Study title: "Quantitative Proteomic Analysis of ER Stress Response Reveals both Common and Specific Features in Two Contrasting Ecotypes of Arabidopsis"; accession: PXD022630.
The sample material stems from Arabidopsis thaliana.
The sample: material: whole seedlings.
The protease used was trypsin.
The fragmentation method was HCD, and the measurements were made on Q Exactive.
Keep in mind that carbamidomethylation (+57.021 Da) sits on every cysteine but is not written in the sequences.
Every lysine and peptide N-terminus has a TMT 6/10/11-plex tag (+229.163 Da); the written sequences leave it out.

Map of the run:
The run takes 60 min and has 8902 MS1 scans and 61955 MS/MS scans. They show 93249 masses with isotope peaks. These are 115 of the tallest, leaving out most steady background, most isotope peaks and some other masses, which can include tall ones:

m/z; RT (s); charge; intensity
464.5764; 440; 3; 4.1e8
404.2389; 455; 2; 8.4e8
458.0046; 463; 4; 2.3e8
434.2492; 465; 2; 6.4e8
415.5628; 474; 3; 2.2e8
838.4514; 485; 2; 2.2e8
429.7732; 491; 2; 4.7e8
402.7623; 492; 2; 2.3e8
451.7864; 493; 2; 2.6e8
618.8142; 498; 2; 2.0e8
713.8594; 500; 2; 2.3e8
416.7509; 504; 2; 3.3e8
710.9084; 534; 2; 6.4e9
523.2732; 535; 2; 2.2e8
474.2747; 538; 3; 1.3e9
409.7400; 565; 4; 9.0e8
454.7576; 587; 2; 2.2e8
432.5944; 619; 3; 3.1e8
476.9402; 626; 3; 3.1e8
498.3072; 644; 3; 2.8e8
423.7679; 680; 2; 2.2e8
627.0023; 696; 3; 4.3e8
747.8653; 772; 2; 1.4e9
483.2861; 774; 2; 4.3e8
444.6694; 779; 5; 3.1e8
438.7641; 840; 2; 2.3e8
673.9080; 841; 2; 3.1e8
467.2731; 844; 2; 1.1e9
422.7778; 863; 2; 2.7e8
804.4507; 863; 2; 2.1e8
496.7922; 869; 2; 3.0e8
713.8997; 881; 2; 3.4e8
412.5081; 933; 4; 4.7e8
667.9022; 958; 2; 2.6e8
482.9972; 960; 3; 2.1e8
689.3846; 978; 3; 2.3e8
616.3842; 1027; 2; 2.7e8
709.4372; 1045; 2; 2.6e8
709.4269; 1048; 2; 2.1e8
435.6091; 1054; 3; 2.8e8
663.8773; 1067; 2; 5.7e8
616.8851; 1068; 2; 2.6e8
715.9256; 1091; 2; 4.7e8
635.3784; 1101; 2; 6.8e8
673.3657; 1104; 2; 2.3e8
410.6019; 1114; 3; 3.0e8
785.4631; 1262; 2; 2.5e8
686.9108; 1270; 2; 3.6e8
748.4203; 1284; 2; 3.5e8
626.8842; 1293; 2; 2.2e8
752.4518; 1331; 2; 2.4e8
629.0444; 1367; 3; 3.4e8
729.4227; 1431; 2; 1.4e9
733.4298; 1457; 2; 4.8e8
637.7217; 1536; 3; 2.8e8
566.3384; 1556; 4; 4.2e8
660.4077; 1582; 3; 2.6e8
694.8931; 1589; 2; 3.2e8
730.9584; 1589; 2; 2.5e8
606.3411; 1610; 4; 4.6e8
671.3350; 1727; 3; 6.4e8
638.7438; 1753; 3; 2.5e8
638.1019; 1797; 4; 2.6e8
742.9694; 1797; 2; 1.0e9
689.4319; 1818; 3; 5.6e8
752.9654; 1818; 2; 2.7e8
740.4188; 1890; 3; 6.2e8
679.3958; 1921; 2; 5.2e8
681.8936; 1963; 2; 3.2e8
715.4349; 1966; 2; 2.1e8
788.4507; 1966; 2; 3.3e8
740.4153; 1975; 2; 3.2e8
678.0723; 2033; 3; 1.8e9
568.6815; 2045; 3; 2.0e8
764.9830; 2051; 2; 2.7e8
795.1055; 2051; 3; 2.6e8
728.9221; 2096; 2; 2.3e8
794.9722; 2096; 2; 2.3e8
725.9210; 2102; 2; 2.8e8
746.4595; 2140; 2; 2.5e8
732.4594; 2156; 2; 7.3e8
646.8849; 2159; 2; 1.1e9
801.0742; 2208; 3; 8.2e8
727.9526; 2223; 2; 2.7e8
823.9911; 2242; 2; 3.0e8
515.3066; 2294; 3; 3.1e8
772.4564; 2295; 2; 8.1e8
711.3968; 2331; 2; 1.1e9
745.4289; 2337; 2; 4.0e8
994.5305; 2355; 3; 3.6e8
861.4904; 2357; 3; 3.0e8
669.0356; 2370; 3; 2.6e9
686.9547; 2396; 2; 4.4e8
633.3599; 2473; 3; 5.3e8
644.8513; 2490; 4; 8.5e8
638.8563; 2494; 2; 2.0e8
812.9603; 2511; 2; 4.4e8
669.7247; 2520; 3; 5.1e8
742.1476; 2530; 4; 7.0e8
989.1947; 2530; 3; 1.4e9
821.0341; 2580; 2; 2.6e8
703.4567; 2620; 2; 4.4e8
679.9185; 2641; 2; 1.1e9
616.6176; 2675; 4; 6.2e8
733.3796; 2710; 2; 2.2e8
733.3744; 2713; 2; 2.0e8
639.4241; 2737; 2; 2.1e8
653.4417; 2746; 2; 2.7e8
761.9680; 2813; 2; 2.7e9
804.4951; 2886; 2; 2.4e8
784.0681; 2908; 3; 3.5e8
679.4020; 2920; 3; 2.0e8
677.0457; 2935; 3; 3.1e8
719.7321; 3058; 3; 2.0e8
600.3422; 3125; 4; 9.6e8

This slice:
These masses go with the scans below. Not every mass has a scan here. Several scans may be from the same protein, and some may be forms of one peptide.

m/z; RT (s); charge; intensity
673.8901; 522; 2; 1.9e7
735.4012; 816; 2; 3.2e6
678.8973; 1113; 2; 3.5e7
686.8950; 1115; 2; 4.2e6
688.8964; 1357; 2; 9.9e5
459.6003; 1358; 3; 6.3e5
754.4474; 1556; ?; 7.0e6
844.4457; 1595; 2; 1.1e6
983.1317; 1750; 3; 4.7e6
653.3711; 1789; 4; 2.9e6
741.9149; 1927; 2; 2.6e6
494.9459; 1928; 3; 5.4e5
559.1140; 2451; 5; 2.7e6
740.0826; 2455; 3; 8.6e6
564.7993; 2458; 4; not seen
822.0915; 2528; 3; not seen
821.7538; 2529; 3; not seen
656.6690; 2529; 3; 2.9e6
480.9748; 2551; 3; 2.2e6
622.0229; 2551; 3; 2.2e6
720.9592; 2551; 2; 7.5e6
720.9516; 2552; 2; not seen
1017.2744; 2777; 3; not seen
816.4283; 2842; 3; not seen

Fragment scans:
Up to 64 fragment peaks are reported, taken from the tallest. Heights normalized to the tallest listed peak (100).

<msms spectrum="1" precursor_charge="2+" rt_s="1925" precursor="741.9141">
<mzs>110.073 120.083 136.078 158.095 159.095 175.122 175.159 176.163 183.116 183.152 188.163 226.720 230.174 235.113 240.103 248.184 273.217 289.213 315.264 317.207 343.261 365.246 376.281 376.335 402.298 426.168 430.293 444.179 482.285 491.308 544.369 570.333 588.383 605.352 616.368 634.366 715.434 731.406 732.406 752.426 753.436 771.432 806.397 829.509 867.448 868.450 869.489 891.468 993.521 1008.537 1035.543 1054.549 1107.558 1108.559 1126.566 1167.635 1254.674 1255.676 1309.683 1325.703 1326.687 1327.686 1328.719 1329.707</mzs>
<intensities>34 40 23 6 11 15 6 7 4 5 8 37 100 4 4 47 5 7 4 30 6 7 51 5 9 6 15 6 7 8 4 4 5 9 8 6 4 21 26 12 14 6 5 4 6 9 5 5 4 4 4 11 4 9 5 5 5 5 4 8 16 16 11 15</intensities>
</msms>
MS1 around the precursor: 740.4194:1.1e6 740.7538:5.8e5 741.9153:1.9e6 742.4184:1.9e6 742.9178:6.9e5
Ions assigned: [(376.281, "y1 +K"), (491.308, "y2 +D"), (605.352, "y3 +N"), (752.426, "y4 +F"), (867.448, "y5 +D"), (317.207, "b1 +S"), (430.293, "b2 +I"), (616.368, "b3 +W"), (731.406, "b4 +D"), (1107.558, "b7 +FND"), (1035.543, "y6-H2O"), (289.213, "a1"), (402.298, "a2"), (588.383, "a3"), (120.083, "immonium F"), (159.095, "immonium W"), (230.174, "intact tag")]
Potential peptides:
  SIWDFNDK (confidence 99%)
From: Photosynthetic NDH subunit of subcomplex B 5, chloroplastic (PNSB5, Q9FG89)

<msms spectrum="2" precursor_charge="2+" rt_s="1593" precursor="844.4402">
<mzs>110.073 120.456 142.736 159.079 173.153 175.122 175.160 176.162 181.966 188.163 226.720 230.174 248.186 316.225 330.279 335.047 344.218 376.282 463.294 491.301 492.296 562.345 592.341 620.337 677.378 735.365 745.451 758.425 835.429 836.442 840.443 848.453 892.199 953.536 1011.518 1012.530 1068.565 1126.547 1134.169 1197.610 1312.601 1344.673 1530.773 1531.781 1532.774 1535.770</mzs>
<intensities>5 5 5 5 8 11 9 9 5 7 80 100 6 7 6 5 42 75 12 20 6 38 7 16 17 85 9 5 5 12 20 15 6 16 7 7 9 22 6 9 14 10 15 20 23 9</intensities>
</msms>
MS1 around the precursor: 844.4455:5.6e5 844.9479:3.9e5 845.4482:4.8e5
Ions assigned: [(376.282, "y1 +K"), (562.345, "y3 +AD"), (677.378, "y4 +D"), (840.443, "y5 +Y"), (953.536, "y6 +I"), (1068.565, "y7 +D"), (1344.673, "y9 +FE"), (344.218, "b1 +N"), (491.301, "b2 +F"), (620.337, "b3 +E"), (735.365, "b4 +D"), (848.453, "b5 +I"), (1011.518, "b6 +Y"), (1126.547, "b7 +D"), (1312.601, "b9 +AD"), (316.225, "a1"), (463.294, "a2"), (592.341, "a3"), (835.429, "precursor-H2O^2"), (230.174, "intact tag"), (492.296, "b2 M+1"), (1012.530, "b6 M+1")]
Potential peptides:
  NFEDIYDADK (confidence 99%)
From: Protein MANNAN SYNTHESIS-RELATED 1 (MSR1, Q9LU40)

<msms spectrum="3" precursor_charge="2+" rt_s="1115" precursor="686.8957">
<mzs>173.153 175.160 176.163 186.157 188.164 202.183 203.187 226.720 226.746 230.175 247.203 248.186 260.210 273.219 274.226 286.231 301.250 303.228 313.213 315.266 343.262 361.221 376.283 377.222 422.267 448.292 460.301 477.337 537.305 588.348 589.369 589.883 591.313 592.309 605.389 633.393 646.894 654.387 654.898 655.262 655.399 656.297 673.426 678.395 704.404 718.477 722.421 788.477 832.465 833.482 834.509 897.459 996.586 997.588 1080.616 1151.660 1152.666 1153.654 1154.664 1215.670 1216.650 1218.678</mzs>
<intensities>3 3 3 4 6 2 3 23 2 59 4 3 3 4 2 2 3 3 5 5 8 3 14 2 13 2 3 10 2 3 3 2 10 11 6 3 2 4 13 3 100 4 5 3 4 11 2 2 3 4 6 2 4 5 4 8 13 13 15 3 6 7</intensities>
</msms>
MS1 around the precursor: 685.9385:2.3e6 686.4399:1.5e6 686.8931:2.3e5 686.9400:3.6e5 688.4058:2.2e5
Ions assigned: [(376.283, "y1 +K"), (477.337, "y2 +T"), (605.389, "y3 +Q"), (718.477, "y4 +I"), (833.482, "y5 +D"), (996.586, "y6 +Y"), (377.222, "b1 +M[Oxidation]"), (460.301, "y2-NH3"), (588.348, "y3-NH3"), (591.313, "b3-CH4SO"), (704.404, "b4-CH4SO"), (832.465, "b5-CH4SO"), (654.898, "precursor-CH4SO^2"), (678.395, "precursor-NH3^2"), (230.175, "intact tag"), (997.588, "y6 M+1")]
Potential peptides:
  M[Oxidation]YDIQTK (confidence 90%)
From: Large ribosomal subunit protein uL23z (RPL23AA, Q8LD46) (or a close relative)

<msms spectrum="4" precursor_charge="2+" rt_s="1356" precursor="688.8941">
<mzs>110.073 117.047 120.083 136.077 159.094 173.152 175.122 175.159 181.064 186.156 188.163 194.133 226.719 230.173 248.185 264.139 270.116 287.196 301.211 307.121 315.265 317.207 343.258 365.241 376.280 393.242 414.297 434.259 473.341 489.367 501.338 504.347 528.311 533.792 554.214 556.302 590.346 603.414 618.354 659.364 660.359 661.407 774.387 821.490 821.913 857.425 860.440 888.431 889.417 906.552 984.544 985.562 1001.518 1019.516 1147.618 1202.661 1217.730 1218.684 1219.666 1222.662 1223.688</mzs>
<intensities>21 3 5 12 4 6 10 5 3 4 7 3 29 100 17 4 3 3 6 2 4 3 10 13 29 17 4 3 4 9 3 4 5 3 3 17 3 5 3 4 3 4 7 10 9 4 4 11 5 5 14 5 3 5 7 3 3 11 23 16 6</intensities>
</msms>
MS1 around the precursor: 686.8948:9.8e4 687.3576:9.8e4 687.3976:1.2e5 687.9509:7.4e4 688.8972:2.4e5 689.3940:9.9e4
Ions assigned: [(376.280, "y1 +K"), (489.367, "y2 +L"), (603.414, "y3 +N"), (821.490, "y5 +MS"), (984.544, "y6 +Y"), (393.242, "b1 +Y"), (556.302, "b2 +Y"), (774.387, "b4 +MS"), (888.431, "b5 +N"), (1001.518, "b6 +L"), (365.241, "a1"), (528.311, "a2"), (659.364, "a3"), (860.440, "a5"), (136.077, "immonium Y"), (230.173, "intact tag"), (660.359, "a3 M+1"), (985.562, "y6 M+1")]
Potential peptides:
  YYMSNLK (confidence 90%)
From: ABC transporter B family member 28 (ABCB28, Q8LPQ6)

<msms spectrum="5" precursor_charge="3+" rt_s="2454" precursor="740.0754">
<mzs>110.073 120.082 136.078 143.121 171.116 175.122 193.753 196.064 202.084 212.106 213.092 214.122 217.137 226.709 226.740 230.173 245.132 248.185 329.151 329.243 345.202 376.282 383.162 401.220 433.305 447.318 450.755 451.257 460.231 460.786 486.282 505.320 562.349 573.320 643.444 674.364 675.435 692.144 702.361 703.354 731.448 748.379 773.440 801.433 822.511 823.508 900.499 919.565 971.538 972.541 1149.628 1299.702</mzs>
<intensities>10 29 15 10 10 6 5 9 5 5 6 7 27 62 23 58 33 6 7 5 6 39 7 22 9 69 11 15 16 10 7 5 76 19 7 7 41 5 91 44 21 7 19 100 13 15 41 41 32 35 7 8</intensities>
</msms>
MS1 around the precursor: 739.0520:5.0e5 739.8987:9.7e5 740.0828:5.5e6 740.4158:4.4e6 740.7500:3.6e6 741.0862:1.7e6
Ions assigned: [(376.282, "y1 +K"), (447.318, "y2 +A"), (562.349, "y3 +D"), (675.435, "y4 +I"), (822.511, "y5 +F"), (919.565, "y6 +P"), (345.202, "b1 +D"), (460.231, "b2 +D"), (573.320, "b3 +I"), (702.361, "b4 +E"), (801.433, "b5 +V"), (900.499, "b6 +V"), (971.538, "b7 +A"), (674.364, "a4"), (773.440, "a5"), (143.121, "internal VA-CO"), (171.116, "internal VA"), (213.092, "internal DP"), (214.122, "internal VN"), (217.137, "internal PF-CO"), (245.132, "internal PF"), (329.151, "internal VND"), (120.082, "immonium F"), (230.173, "intact tag"), (703.354, "b4 M+1"), (972.541, "b7 M+1")]
Potential peptides:
  DDIEVVAVNDPFIDAK (confidence 99%)
From: Glyceraldehyde-3-phosphate dehydrogenase GAPCP1, chloroplastic (GAPCP1, Q9SAJ6) (or a close relative)

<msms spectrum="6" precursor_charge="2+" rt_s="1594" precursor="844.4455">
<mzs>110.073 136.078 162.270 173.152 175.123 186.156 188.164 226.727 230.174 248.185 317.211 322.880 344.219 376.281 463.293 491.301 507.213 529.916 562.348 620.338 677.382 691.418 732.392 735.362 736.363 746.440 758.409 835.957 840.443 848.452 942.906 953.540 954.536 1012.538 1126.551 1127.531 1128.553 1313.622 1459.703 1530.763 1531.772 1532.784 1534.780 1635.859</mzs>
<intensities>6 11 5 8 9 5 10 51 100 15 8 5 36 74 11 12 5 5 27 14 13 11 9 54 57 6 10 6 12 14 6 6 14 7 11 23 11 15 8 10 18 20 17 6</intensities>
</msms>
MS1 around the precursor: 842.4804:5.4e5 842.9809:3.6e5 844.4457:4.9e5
The same precursor as scan 2 and at about the same time. Shared peaks include scan 2's b4, b5, b7, y1, y3, y4, y5 and y6.
Ions assigned: [(376.281, "y1 +K"), (562.348, "y3 +AD"), (677.382, "y4 +D"), (840.443, "y5 +Y"), (953.540, "y6 +I"), (344.219, "b1 +N"), (491.301, "b2 +F"), (620.338, "b3 +E"), (735.362, "b4 +D"), (848.452, "b5 +I"), (1126.551, "b7 +YD"), (463.293, "a2"), (835.957, "precursor-NH3^2"), (507.213, "internal DIYD"), (136.078, "immonium Y"), (230.174, "intact tag")]
Potential peptides:
  NFEDIYDADK (confidence 99%)
From: Protein MANNAN SYNTHESIS-RELATED 1 (MSR1, Q9LU40)

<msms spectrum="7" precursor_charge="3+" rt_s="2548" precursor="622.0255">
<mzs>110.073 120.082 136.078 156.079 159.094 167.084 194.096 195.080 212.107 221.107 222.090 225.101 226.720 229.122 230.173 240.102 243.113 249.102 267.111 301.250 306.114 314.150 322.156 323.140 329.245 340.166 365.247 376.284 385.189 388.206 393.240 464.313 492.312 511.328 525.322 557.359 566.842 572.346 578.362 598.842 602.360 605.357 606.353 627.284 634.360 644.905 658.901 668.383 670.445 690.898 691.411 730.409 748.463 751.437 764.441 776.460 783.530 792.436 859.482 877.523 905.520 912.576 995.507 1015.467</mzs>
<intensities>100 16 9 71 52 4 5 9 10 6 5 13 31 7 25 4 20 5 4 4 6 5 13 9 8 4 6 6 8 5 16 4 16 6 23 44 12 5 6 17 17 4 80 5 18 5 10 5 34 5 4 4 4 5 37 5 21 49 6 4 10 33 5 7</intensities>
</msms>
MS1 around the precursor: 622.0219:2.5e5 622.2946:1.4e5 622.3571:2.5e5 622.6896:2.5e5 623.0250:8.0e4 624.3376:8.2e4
Ions assigned: [(156.079, "y1 +H"), (243.113, "y2 +S"), (314.150, "y3 +A"), (385.189, "y4 +A"), (668.383, "y7 +ALV"), (329.245, "b1 +V"), (557.359, "b3 +LD"), (670.445, "b4 +L"), (783.530, "b5 +I"), (912.576, "b6 +E"), (525.322, "b7^2 +H"), (598.842, "b8^2 +M[Oxidation]"), (634.360, "b9^2 +A"), (690.898, "b10^2 +L"), (225.101, "y2-H2O"), (301.250, "a1"), (229.122, "internal LD"), (249.102, "internal EH-H2O"), (267.111, "internal EH"), (110.073, "immonium H"), (230.173, "intact tag"), (691.411, "b10^2 M+1")]
Potential peptides:
  VLDLIEHM[Oxidation]ALVAASH (confidence 99%)
From: Glyceraldehyde-3-phosphate dehydrogenase GAPCP1, chloroplastic (GAPCP1, Q9SAJ6)

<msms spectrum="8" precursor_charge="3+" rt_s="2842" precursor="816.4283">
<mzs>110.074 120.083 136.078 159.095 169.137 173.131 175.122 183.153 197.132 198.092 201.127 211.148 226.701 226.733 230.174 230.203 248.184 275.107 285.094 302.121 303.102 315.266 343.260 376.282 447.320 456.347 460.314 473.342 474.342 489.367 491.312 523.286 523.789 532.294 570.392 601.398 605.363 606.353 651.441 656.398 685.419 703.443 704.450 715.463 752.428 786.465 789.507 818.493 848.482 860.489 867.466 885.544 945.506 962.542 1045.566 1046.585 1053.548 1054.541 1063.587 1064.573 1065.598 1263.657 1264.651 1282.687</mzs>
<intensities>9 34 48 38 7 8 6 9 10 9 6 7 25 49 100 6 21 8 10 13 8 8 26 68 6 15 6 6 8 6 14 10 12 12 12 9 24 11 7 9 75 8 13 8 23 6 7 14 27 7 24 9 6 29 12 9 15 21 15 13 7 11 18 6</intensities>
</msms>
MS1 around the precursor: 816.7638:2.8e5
Relative to scan 1, the neutral mass is about 964.45 Da heavier. Shared peaks include that scan's y1, y2, y3, y4 and y5.
Ions assigned: [(376.282, "y1 +K"), (491.312, "y2 +D"), (605.363, "y3 +N"), (752.428, "y4 +F"), (867.466, "y5 +D"), (1053.548, "y6 +W"), (343.260, "b1 +L"), (456.347, "b2 +I"), (570.392, "b3 +N"), (685.419, "b4 +D"), (848.482, "b5 +Y"), (962.542, "b6 +N"), (1063.587, "b7 +T"), (945.506, "b6-NH3"), (1045.566, "b7-H2O"), (1263.657, "b9-H2O"), (1264.651, "b9-NH3"), (315.266, "a1"), (173.131, "internal SI-CO"), (201.127, "internal SI"), (302.121, "internal WD"), (120.083, "immonium F"), (136.078, "immonium Y"), (159.095, "immonium W"), (230.174, "intact tag"), (1046.585, "b7-H2O M+1"), (1064.573, "b7 M+1")]
Potential peptides:
  LINDYNTMSIWDFNDK (confidence 99%)
From: Photosynthetic NDH subunit of subcomplex B 5, chloroplastic (PNSB5, Q9FG89)

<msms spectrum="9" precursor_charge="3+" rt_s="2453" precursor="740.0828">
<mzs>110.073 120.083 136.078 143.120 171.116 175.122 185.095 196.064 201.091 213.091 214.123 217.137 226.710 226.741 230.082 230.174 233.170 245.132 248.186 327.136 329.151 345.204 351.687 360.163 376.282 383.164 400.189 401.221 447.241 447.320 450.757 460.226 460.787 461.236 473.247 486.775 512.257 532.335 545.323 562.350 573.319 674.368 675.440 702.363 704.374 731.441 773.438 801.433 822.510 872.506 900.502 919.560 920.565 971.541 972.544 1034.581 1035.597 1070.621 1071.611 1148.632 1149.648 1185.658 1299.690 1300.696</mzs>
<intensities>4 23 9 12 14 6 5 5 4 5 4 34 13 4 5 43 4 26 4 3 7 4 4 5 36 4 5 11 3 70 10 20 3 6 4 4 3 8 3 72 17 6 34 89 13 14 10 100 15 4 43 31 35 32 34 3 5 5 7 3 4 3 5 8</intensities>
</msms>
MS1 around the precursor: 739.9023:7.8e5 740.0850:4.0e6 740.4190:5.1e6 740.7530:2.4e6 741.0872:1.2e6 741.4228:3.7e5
Same precursor as scan 5 and at about the same time. Shared peaks include that scan's b6, b7, y1, y2, y3, y4, y5 and y6.
Ions assigned: [(376.282, "y1 +K"), (447.320, "y2 +A"), (562.350, "y3 +D"), (675.440, "y4 +I"), (822.510, "y5 +F"), (919.560, "y6 +P"), (1034.581, "y7 +D"), (1148.632, "y8 +N"), (345.204, "b1 +D"), (573.319, "b3 +DI"), (702.363, "b4 +E"), (801.433, "b5 +V"), (900.502, "b6 +V"), (971.541, "b7 +A"), (1070.621, "b8 +V"), (1299.690, "b10 +ND"), (545.323, "a3"), (674.368, "a4"), (773.438, "a5"), (872.506, "a6"), (143.120, "internal VA-CO"), (171.116, "internal VA"), (185.095, "internal DP-CO"), (213.091, "internal DP"), (214.123, "internal VN"), (217.137, "internal PF-CO"), (230.082, "internal ND"), (245.132, "internal PF"), (327.136, "internal NDP"), (329.151, "internal VND"), (360.163, "internal DPF"), (400.189, "internal AVND"), (473.247, "internal DPFI"), (120.083, "immonium F"), (230.174, "intact tag"), (920.565, "y6 M+1"), (972.544, "b7 M+1"), (1071.611, "b8 M+1")]
Potential peptides:
  DDIEVVAVNDPFIDAK (confidence 99%)
From: Glyceraldehyde-3-phosphate dehydrogenase GAPCP1, chloroplastic (GAPCP1, Q9SAJ6) (or a close relative)

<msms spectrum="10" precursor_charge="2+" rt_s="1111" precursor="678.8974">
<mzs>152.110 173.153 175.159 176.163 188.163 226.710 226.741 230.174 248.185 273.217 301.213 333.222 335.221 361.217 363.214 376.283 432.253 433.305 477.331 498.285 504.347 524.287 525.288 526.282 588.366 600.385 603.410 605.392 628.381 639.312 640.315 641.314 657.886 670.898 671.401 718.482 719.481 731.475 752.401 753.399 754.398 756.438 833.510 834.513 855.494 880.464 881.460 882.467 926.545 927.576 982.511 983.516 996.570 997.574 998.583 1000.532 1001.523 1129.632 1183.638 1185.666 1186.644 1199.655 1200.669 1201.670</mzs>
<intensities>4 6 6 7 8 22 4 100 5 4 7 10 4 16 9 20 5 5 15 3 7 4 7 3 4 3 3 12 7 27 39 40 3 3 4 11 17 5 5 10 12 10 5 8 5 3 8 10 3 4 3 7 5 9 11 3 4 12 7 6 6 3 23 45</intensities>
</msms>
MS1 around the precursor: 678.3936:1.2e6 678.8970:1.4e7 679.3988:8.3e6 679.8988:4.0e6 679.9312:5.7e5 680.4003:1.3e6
Against scan 3, this peptide measures about 16.00 Da lighter. Recurring here: scan 3's y1, y2, y3, y4 and y6. Moved by the same mass: that scan's b1 to 361.217.
Ions assigned: [(376.283, "y1 +K"), (477.331, "y2 +T"), (605.392, "y3 +Q"), (718.482, "y4 +I"), (833.510, "y5 +D"), (996.570, "y6 +Y"), (361.217, "b1 +M"), (524.287, "b2 +Y"), (639.312, "b3 +D"), (752.401, "b4 +I"), (880.464, "b5 +Q"), (588.366, "y3-NH3"), (333.222, "a1"), (230.174, "intact tag")]
Potential peptides:
  MYDIQTK (confidence 99%)
From: Large ribosomal subunit protein uL23z (RPL23AA, Q8LD46) (or a close relative)

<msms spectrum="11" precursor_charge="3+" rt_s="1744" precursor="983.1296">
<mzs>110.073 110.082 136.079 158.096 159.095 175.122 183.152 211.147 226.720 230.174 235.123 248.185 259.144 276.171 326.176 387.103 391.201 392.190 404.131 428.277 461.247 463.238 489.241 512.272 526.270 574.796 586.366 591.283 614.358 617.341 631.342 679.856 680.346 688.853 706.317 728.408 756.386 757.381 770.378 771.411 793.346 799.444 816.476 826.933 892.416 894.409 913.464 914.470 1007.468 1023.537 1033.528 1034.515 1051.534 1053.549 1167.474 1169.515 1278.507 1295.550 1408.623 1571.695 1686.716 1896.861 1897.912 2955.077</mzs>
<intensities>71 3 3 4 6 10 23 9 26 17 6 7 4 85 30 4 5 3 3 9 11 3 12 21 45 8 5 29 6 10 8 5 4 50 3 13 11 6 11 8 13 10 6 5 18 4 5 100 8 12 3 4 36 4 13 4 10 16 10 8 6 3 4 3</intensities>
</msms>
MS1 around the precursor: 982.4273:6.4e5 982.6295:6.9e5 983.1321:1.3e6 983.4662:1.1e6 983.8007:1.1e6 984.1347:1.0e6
Ions assigned: [(175.122, "y1 +R"), (276.171, "y2 +T"), (391.201, "y3 +D"), (591.283, "y5 +AE"), (706.317, "y6 +D"), (793.346, "y7 +S"), (892.416, "y8 +V"), (1167.474, "y10 +CD"), (1295.550, "y11 +Q"), (1408.623, "y12 +I"), (1571.695, "y13 +Y"), (1686.716, "y14 +D"), (1896.861, "y16 +PI"), (428.277, "b2 +PT"), (614.358, "b3 +W"), (728.408, "b4 +N"), (799.444, "b5 +A"), (914.470, "b6 +D"), (1051.534, "b7 +H"), (526.270, "b7^2"), (574.796, "b8^2 +P"), (631.342, "b9^2 +I"), (688.853, "b10^2 +D"), (770.378, "b11^2 +Y"), (826.933, "b12^2 +I"), (158.096, "y1-NH3"), (259.144, "y2-NH3"), (1278.507, "y11-NH3"), (1033.528, "b7-H2O"), (1034.515, "b7-NH3"), (679.856, "b10-H2O^2"), (680.346, "b10-NH3^2"), (586.366, "a3"), (1023.537, "a7"), (183.152, "internal PI-CO"), (211.147, "internal PI"), (235.123, "internal HP"), (326.176, "internal PID"), (392.190, "internal IDY"), (404.131, "internal QCD"), (463.238, "internal DHPI"), (489.241, "internal PIDY"), (110.073, "immonium H"), (136.079, "immonium Y"), (159.095, "immonium W"), (230.174, "intact tag")]
Potential peptides:
  PTWNADHPIDYIQCDVSDAEDTR (confidence 99%)
From: 3-oxo-Delta(4,5)-steroid 5-beta-reductase (VEP1, Q9STX2)

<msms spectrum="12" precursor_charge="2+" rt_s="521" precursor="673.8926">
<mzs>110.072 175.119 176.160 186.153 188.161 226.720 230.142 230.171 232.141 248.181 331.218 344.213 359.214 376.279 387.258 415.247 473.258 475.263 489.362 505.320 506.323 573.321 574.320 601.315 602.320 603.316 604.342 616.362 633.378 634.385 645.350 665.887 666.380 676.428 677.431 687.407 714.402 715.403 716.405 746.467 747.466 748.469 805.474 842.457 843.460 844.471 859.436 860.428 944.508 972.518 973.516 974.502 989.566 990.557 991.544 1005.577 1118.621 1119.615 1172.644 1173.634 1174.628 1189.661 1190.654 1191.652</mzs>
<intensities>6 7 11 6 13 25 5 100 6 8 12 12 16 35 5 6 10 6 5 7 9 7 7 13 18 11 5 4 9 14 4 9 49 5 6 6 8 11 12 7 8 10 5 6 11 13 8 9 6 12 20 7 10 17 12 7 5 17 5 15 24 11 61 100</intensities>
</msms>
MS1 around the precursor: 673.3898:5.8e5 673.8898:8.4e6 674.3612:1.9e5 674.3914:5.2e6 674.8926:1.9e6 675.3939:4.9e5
Ions assigned: [(376.279, "y1 +K"), (505.320, "y2 +E"), (633.378, "y3 +Q"), (746.467, "y4 +L"), (359.214, "b1 +E"), (473.258, "b2 +N"), (601.315, "b3 +Q"), (714.402, "b4 +L"), (842.457, "b5 +Q"), (331.218, "a1"), (573.321, "a3"), (230.171, "intact tag")]
Potential peptides:
  ENQLQEK (confidence 90%)
From: 3-oxo-Delta(4,5)-steroid 5-beta-reductase (VEP1, Q9STX2)

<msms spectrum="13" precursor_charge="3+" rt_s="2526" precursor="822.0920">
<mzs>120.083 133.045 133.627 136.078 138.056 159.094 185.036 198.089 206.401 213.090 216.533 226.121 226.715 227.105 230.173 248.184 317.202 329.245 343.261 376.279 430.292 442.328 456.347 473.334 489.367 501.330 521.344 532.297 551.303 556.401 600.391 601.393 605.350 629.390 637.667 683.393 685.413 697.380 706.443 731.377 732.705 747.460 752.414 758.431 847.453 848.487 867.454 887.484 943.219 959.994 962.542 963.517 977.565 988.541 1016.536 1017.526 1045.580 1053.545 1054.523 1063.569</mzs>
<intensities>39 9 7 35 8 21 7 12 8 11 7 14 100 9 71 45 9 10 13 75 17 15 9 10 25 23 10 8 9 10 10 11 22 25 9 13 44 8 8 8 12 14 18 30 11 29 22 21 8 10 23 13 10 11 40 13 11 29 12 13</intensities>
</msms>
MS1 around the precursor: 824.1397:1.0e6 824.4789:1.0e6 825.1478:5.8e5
Ions assigned: [(376.279, "y1 +K"), (605.350, "y3 +ND"), (752.414, "y4 +F"), (867.454, "y5 +D"), (1053.545, "y6 +W"), (343.261, "b1 +L"), (456.347, "b2 +I"), (685.413, "b4 +ND"), (848.487, "b5 +Y"), (962.542, "b6 +N"), (1063.569, "b7 +T"), (1045.580, "b7-H2O"), (120.083, "immonium F"), (136.078, "immonium Y"), (159.094, "immonium W"), (230.173, "intact tag")]
Potential peptides:
  LINDYNTM[Oxidation]SIWDFNDK selected as M+1 (confidence 99%)
From: Photosynthetic NDH subunit of subcomplex B 5, chloroplastic (PNSB5, Q9FG89)

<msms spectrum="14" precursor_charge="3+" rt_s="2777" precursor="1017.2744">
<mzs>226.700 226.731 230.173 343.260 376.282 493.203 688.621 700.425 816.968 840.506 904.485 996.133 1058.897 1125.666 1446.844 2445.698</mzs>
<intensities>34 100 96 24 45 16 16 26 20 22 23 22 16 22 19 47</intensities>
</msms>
Ions assigned: none made
Potential peptides: unknown

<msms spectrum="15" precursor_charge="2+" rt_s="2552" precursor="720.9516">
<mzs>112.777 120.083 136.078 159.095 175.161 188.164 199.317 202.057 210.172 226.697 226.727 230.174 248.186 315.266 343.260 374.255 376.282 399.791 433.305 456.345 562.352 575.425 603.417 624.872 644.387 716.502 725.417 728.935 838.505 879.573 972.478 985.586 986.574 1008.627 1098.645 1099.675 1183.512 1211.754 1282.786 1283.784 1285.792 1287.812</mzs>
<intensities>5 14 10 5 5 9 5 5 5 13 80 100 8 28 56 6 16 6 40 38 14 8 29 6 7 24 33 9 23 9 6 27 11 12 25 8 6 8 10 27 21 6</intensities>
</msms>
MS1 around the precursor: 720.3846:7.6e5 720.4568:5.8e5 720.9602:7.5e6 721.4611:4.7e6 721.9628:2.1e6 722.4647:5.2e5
Ions assigned: [(376.282, "y1 +K"), (433.305, "y2 +G"), (562.352, "y3 +E"), (725.417, "y4 +Y"), (838.505, "y5 +L"), (985.586, "y6 +F"), (1098.645, "y7 +L"), (343.260, "b1 +L"), (456.345, "b2 +L"), (603.417, "b3 +F"), (716.502, "b4 +L"), (879.573, "b5 +Y"), (1008.627, "b6 +E"), (315.266, "a1"), (575.425, "a3"), (374.255, "internal LFL"), (120.083, "immonium F"), (136.078, "immonium Y"), (230.174, "intact tag"), (986.574, "y6 M+1")]
Potential peptides:
  LLFLYEGK (confidence 99%)
From: Protein TRIGALACTOSYLDIACYLGLYCEROL 3, chloroplastic (TGD3, Q9AT00)

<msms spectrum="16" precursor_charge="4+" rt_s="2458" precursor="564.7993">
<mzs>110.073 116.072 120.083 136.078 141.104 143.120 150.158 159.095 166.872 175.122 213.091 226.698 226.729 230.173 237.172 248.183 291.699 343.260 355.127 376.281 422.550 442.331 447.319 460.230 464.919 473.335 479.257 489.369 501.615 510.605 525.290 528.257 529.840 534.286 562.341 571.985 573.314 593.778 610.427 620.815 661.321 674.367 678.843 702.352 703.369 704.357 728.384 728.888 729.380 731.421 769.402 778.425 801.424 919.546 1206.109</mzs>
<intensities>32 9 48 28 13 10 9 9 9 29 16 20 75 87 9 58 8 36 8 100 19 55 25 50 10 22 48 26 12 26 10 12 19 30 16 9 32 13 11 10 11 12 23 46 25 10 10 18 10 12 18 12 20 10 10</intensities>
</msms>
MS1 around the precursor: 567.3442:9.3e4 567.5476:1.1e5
Relative to scan 9, the neutral mass is about 37.94 Da heavier. Shared peaks include scan 9's b3, b4, b5, y1, y2, y3 and y6.
Ions assigned: [(376.281, "y1 +K"), (447.319, "y2 +A"), (562.341, "y3 +D"), (919.546, "y6 +PFI"), (593.778, "y8^2 +ND[Cation:Ca]"), (678.843, "y10^2 +AV"), (728.384, "y11^2 +V"), (460.230, "b2 +DD"), (573.314, "b3 +I"), (702.352, "b4 +E"), (801.424, "b5 +V"), (528.257, "y7-NH3^2"), (769.402, "y12-NH3^2"), (674.367, "a4"), (120.083, "immonium F"), (230.173, "intact tag"), (728.888, "y11^2 M+1"), (729.380, "y11^2 M+2")]
Potential peptides:
  DDIEVVAVNDPFIDAK + a calcium ion in place of two protons (+37.947 Da) (site open) (confidence 90%)
From: Glyceraldehyde-3-phosphate dehydrogenase GAPCP1, chloroplastic (GAPCP1, Q9SAJ6) (or a close relative)

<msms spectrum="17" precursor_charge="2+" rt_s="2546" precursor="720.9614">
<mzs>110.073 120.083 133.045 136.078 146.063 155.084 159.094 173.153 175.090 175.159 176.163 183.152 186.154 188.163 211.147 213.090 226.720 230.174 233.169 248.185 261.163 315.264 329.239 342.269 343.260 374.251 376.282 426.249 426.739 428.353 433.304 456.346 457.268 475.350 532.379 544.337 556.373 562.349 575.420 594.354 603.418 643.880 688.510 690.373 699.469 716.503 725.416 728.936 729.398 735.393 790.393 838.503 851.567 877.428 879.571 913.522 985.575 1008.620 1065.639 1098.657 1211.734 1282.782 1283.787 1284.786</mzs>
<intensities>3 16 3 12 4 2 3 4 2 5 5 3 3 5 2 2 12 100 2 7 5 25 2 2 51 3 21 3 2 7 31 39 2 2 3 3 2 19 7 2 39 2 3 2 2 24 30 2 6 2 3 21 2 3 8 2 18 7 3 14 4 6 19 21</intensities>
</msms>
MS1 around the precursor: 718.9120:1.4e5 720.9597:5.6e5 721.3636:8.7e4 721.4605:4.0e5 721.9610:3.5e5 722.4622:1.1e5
Same precursor as scan 15 and at about the same time. Shared peaks include scan 15's b6, y1, y2, y3, y4, y5, y6 and y7.
Ions assigned: [(376.282, "y1 +K"), (433.304, "y2 +G"), (562.349, "y3 +E"), (725.416, "y4 +Y"), (838.503, "y5 +L"), (985.575, "y6 +F"), (1098.657, "y7 +L"), (343.260, "b1 +L"), (456.346, "b2 +L"), (603.418, "b3 +F"), (716.503, "b4 +L"), (879.571, "b5 +Y"), (1008.620, "b6 +E"), (1065.639, "b7 +G"), (544.337, "y3-H2O"), (315.264, "a1"), (428.353, "a2"), (575.420, "a3"), (688.510, "a4"), (851.567, "a5"), (233.169, "internal LF-CO"), (261.163, "internal LF"), (374.251, "internal LFL"), (120.083, "immonium F"), (136.078, "immonium Y"), (230.174, "intact tag")]
Potential peptides:
  LLFLYEGK (confidence 99%)
From: Protein TRIGALACTOSYLDIACYLGLYCEROL 3, chloroplastic (TGD3, Q9AT00)

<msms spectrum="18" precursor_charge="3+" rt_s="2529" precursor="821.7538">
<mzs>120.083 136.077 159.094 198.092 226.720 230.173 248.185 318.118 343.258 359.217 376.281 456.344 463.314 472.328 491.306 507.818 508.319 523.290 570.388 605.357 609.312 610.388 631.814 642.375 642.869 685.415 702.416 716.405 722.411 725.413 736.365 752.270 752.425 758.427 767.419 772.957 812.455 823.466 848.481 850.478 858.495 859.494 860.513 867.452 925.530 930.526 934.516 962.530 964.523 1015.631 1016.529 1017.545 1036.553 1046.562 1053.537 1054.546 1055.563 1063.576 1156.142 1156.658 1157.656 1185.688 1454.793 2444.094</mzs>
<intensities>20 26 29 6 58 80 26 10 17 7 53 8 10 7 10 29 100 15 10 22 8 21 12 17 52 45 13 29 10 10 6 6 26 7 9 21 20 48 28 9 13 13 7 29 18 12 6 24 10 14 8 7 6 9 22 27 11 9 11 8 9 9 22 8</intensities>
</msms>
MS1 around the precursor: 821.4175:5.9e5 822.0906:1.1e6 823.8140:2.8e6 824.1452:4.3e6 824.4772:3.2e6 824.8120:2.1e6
Against scan 8, the neutral mass is about 15.98 Da heavier. Shared peaks include that scan's b6, b7, y1, y2, y3, y4, y5 and y6.
Ions assigned: [(376.281, "y1 +K"), (491.306, "y2 +D"), (605.357, "y3 +N"), (752.425, "y4 +F"), (867.452, "y5 +D"), (1053.537, "y6 +W"), (343.258, "b1 +L"), (456.344, "b2 +I"), (570.388, "b3 +N"), (685.415, "b4 +D"), (848.481, "b5 +Y"), (962.530, "b6 +N"), (1063.576, "b7 +T"), (1046.562, "b7-NH3"), (120.083, "immonium F"), (136.077, "immonium Y"), (159.094, "immonium W"), (230.173, "intact tag"), (1054.546, "y6 M+1"), (1055.563, "y6 M+2")]
Potential peptides:
  LINDYNTM[Oxidation]SIWDFNDK (confidence 99%)
From: Photosynthetic NDH subunit of subcomplex B 5, chloroplastic (PNSB5, Q9FG89)

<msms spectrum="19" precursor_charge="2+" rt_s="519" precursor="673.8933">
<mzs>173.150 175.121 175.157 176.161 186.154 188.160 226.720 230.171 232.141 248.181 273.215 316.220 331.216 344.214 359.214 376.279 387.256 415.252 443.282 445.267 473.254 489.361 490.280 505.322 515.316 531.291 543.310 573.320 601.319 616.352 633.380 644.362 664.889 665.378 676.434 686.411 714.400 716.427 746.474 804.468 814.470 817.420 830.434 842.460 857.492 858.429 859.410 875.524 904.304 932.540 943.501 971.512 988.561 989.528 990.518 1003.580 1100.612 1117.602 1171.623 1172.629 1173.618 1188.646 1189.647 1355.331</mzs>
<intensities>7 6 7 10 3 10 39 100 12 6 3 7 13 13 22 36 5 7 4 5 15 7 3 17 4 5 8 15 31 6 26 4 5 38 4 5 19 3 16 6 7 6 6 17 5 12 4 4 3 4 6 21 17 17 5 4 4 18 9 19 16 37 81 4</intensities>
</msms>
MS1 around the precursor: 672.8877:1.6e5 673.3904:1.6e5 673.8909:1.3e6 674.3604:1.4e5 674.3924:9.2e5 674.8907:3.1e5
The same precursor as scan 12 and at about the same time. Shared peaks include scan 12's b2, b3, b4, b5, y1, y2, y3 and y4.
Ions assigned: [(376.279, "y1 +K"), (505.322, "y2 +E"), (633.380, "y3 +Q"), (746.474, "y4 +L"), (988.561, "y6 +NQ"), (359.214, "b1 +E"), (473.254, "b2 +N"), (601.319, "b3 +Q"), (714.400, "b4 +L"), (842.460, "b5 +Q"), (971.512, "b6 +E"), (616.352, "y3-NH3"), (857.492, "y5-NH3"), (331.216, "a1"), (445.267, "a2"), (573.320, "a3"), (686.411, "a4"), (814.470, "a5"), (943.501, "a6"), (664.889, "precursor-H2O^2"), (665.378, "precursor-NH3^2"), (230.171, "intact tag")]
Potential peptides:
  ENQLQEK (confidence 99%)
From: 3-oxo-Delta(4,5)-steroid 5-beta-reductase (VEP1, Q9STX2)

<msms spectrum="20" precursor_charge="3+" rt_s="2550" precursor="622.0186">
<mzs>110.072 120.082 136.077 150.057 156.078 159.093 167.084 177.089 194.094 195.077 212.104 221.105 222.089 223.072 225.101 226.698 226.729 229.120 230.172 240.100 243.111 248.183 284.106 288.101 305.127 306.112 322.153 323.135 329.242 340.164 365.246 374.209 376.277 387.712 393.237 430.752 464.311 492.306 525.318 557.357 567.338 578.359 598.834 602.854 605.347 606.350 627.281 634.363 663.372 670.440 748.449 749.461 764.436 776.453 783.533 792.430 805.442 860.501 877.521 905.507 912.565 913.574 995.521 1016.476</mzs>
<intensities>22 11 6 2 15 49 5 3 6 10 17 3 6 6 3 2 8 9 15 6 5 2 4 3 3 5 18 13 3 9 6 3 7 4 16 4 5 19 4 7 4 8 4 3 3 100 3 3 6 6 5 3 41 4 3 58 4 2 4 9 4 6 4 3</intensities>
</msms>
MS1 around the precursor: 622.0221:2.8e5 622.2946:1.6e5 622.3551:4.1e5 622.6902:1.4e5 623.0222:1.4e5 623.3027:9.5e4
The same precursor as scan 7 and at about the same time. Recurring here: that scan's b4, b5, b6, b7^2, b8^2, b9^2, y1 and y2.
Ions assigned: [(156.078, "y1 +H"), (243.111, "y2 +S"), (329.242, "b1 +V"), (557.357, "b3 +LD"), (670.440, "b4 +L"), (783.533, "b5 +I"), (912.565, "b6 +E"), (525.318, "b7^2 +H"), (598.834, "b8^2 +M[Oxidation]"), (634.363, "b9^2 +A"), (225.101, "y2-H2O"), (110.072, "immonium H"), (230.172, "intact tag")]
Potential peptides:
  VLDLIEHM[Oxidation]ALVAASH (confidence 90%)
From: Glyceraldehyde-3-phosphate dehydrogenase GAPCP1, chloroplastic (GAPCP1, Q9SAJ6)

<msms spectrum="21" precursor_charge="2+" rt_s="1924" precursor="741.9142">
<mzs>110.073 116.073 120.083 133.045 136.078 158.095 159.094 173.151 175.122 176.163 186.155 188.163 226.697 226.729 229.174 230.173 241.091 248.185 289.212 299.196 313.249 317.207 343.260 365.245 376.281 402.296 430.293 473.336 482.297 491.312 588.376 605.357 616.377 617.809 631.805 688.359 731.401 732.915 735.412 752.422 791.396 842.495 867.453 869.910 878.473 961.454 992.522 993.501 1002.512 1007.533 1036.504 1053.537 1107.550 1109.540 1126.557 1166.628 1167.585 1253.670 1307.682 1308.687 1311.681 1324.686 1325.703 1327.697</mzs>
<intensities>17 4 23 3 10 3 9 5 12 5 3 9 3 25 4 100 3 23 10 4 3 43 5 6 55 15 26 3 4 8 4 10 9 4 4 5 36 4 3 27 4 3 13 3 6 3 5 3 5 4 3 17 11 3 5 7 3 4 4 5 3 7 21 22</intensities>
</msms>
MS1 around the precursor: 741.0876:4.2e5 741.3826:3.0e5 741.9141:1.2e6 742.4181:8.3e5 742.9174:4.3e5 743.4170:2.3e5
Same precursor as scan 1 and at about the same time. Recurring here: that scan's b3, b4, b7, y1, y2, y3, y4 and y5.
Ions assigned: [(376.281, "y1 +K"), (491.312, "y2 +D"), (605.357, "y3 +N"), (752.422, "y4 +F"), (867.453, "y5 +D"), (1053.537, "y6 +W"), (1166.628, "y7 +I"), (317.207, "b1 +S"), (430.293, "b2 +I"), (616.377, "b3 +W"), (731.401, "b4 +D"), (878.473, "b5 +F"), (992.522, "b6 +N"), (1107.550, "b7 +D"), (1036.504, "y6-NH3"), (289.212, "a1"), (402.296, "a2"), (588.376, "a3"), (732.915, "precursor-H2O^2"), (120.083, "immonium F"), (159.094, "immonium W"), (230.173, "intact tag")]
Potential peptides:
  SIWDFNDK (confidence 99%)
From: Photosynthetic NDH subunit of subcomplex B 5, chloroplastic (PNSB5, Q9FG89)

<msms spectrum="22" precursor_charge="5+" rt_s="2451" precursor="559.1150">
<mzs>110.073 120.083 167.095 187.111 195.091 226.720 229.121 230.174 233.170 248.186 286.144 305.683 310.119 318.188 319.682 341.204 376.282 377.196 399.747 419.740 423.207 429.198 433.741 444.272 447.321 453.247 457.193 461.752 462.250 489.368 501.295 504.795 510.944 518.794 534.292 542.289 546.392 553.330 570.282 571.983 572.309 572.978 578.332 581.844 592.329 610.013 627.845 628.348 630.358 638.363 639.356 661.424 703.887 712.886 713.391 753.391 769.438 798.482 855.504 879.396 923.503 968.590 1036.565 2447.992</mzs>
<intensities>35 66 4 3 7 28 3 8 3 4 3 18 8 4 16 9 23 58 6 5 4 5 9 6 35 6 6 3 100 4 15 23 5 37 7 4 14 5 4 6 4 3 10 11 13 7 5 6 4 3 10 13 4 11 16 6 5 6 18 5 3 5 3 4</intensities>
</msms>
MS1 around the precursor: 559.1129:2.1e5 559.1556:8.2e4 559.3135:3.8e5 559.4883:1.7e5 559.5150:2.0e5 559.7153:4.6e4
Ions assigned: [(376.282, "y1 +K"), (447.321, "y2 +A"), (546.392, "y3 +V"), (661.424, "y4 +D"), (798.482, "y5 +H"), (399.747, "y5^2"), (855.504, "y6 +G"), (968.590, "y7 +L"), (553.330, "y8^2 +H"), (581.844, "y9^2 +G"), (639.356, "y10^2 +D"), (712.886, "y11^2 +F"), (769.438, "y12^2 +I"), (444.272, "b2 +VD"), (501.295, "b3 +G"), (638.363, "b4 +H"), (319.682, "b4^2"), (753.391, "b5 +D"), (377.196, "b5^2"), (433.741, "b6^2 +L"), (923.503, "b7 +G"), (462.250, "b7^2"), (518.794, "b8^2 +L"), (592.329, "b9^2 +F"), (627.845, "b10^2 +A"), (419.740, "y6-NH3^2"), (630.358, "y10-H2O^2"), (703.887, "y11-H2O^2"), (453.247, "b7-H2O^2"), (167.095, "internal GH-CO"), (195.091, "internal GH"), (229.121, "internal DL"), (286.144, "internal DLG"), (310.119, "internal DGH"), (318.188, "internal GLF"), (423.207, "internal GHDL"), (457.193, "internal FDGH"), (110.073, "immonium H"), (120.083, "immonium F"), (230.174, "intact tag"), (628.348, "b10^2 M+1"), (713.391, "y11^2 M+1")]
Potential peptides:
  VDGHDLGLFAIFDGHLGHDVAK (confidence 99%)
From: Probable protein phosphatase 2C 20 (PPC3-1.2, Q9SIU8)

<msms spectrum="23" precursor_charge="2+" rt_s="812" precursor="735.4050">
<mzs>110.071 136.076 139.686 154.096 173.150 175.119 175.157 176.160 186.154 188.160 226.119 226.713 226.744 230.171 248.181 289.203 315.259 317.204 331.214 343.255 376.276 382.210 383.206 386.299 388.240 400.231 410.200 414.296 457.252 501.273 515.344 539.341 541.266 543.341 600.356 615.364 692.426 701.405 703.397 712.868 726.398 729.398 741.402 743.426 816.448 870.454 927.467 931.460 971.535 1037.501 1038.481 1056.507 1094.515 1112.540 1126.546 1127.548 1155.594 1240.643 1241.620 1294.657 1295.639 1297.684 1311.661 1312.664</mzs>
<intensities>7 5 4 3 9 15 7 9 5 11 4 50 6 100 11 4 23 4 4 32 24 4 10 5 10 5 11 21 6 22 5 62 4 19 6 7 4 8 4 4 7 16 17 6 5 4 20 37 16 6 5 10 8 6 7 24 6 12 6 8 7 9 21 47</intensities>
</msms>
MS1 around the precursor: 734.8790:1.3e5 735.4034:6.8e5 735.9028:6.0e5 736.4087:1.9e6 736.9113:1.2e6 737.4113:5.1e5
Ions assigned: [(376.276, "y1 +K"), (539.341, "y2 +Y"), (741.402, "y4 +SD"), (870.454, "y5 +E"), (927.467, "y6 +G"), (1056.507, "y7 +E"), (1127.548, "y8 +A"), (343.255, "b1 +L"), (414.296, "b2 +A"), (543.341, "b3 +E"), (600.356, "b4 +G"), (729.398, "b5 +E"), (816.448, "b6 +S"), (931.460, "b7 +D"), (1094.515, "b8 +Y"), (1038.481, "y7-H2O"), (315.259, "a1"), (386.299, "a2"), (515.344, "a3"), (701.405, "a5"), (726.398, "precursor-H2O^2"), (136.076, "immonium Y"), (230.171, "intact tag")]
Potential peptides:
  LAEGESDYK (confidence 99%)
From: Transducin/WD40 repeat-like superfamily protein (TWD40-2, F4KIH8)

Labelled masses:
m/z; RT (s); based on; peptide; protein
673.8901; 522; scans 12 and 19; ENQLQEK; VEP1
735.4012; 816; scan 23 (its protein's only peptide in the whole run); LAEGESDYK; TWD40-2 (rests on one peptide)
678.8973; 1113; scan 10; MYDIQTK; RPL23AA (or a close relative)
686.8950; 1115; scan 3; M[Oxidation]YDIQTK; RPL23AA (or a close relative)
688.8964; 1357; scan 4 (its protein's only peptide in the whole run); YYMSNLK; ABCB28 (rests on one peptide)
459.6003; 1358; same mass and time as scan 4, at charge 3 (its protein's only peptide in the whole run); YYMSNLK; ABCB28 (rests on one peptide)
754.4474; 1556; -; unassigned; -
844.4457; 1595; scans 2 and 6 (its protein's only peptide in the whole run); NFEDIYDADK; MSR1 (rests on one peptide)
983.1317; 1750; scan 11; PTWNADHPIDYIQCDVSDAEDTR; VEP1
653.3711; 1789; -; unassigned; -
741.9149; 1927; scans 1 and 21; SIWDFNDK; PNSB5
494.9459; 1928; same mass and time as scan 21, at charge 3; SIWDFNDK; PNSB5
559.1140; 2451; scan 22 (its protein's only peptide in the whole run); VDGHDLGLFAIFDGHLGHDVAK; PPC3-1.2 (rests on one peptide)
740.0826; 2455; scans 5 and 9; DDIEVVAVNDPFIDAK; GAPCP1 (or a close relative)
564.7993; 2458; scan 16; DDIEVVAVNDPFIDAK and a calcium ion in place of two protons (+37.947 Da), position not fixed by the fragments; GAPCP1 (or a close relative)
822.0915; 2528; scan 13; LINDYNTM[Oxidation]SIWDFNDK selected as M+1; PNSB5
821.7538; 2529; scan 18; LINDYNTM[Oxidation]SIWDFNDK; PNSB5
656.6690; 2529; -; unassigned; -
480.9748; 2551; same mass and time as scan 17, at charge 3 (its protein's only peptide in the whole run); LLFLYEGK; TGD3 (rests on one peptide)
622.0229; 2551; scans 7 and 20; VLDLIEHM[Oxidation]ALVAASH; GAPCP1
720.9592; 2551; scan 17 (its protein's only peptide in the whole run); LLFLYEGK; TGD3 (rests on one peptide)
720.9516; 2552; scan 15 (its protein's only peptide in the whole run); LLFLYEGK; TGD3 (rests on one peptide)
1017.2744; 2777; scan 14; unassigned; -
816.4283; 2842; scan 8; LINDYNTMSIWDFNDK; PNSB5

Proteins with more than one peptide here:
- Scans 1, 8, 13, 18 and 21: 2 peptides of Photosynthetic NDH subunit of subcomplex B 5, chloroplastic (PNSB5, Q9FG89). These scans cover residues 180-195 of its 212 residues.
- Scans 5, 7, 9, 16 and 20: 2 peptides of Glyceraldehyde-3-phosphate dehydrogenase GAPCP1, chloroplastic (GAPCP1, Q9SAJ6). These scans cover residues 109-124 and 408-422 of its 422 residues. 1 of the peptides could also come from a close relative.
- Scans 11, 12 and 19: 2 peptides of 3-oxo-Delta(4,5)-steroid 5-beta-reductase (VEP1, Q9STX2). These scans cover residues 67-89 and 326-332 of its 388 residues.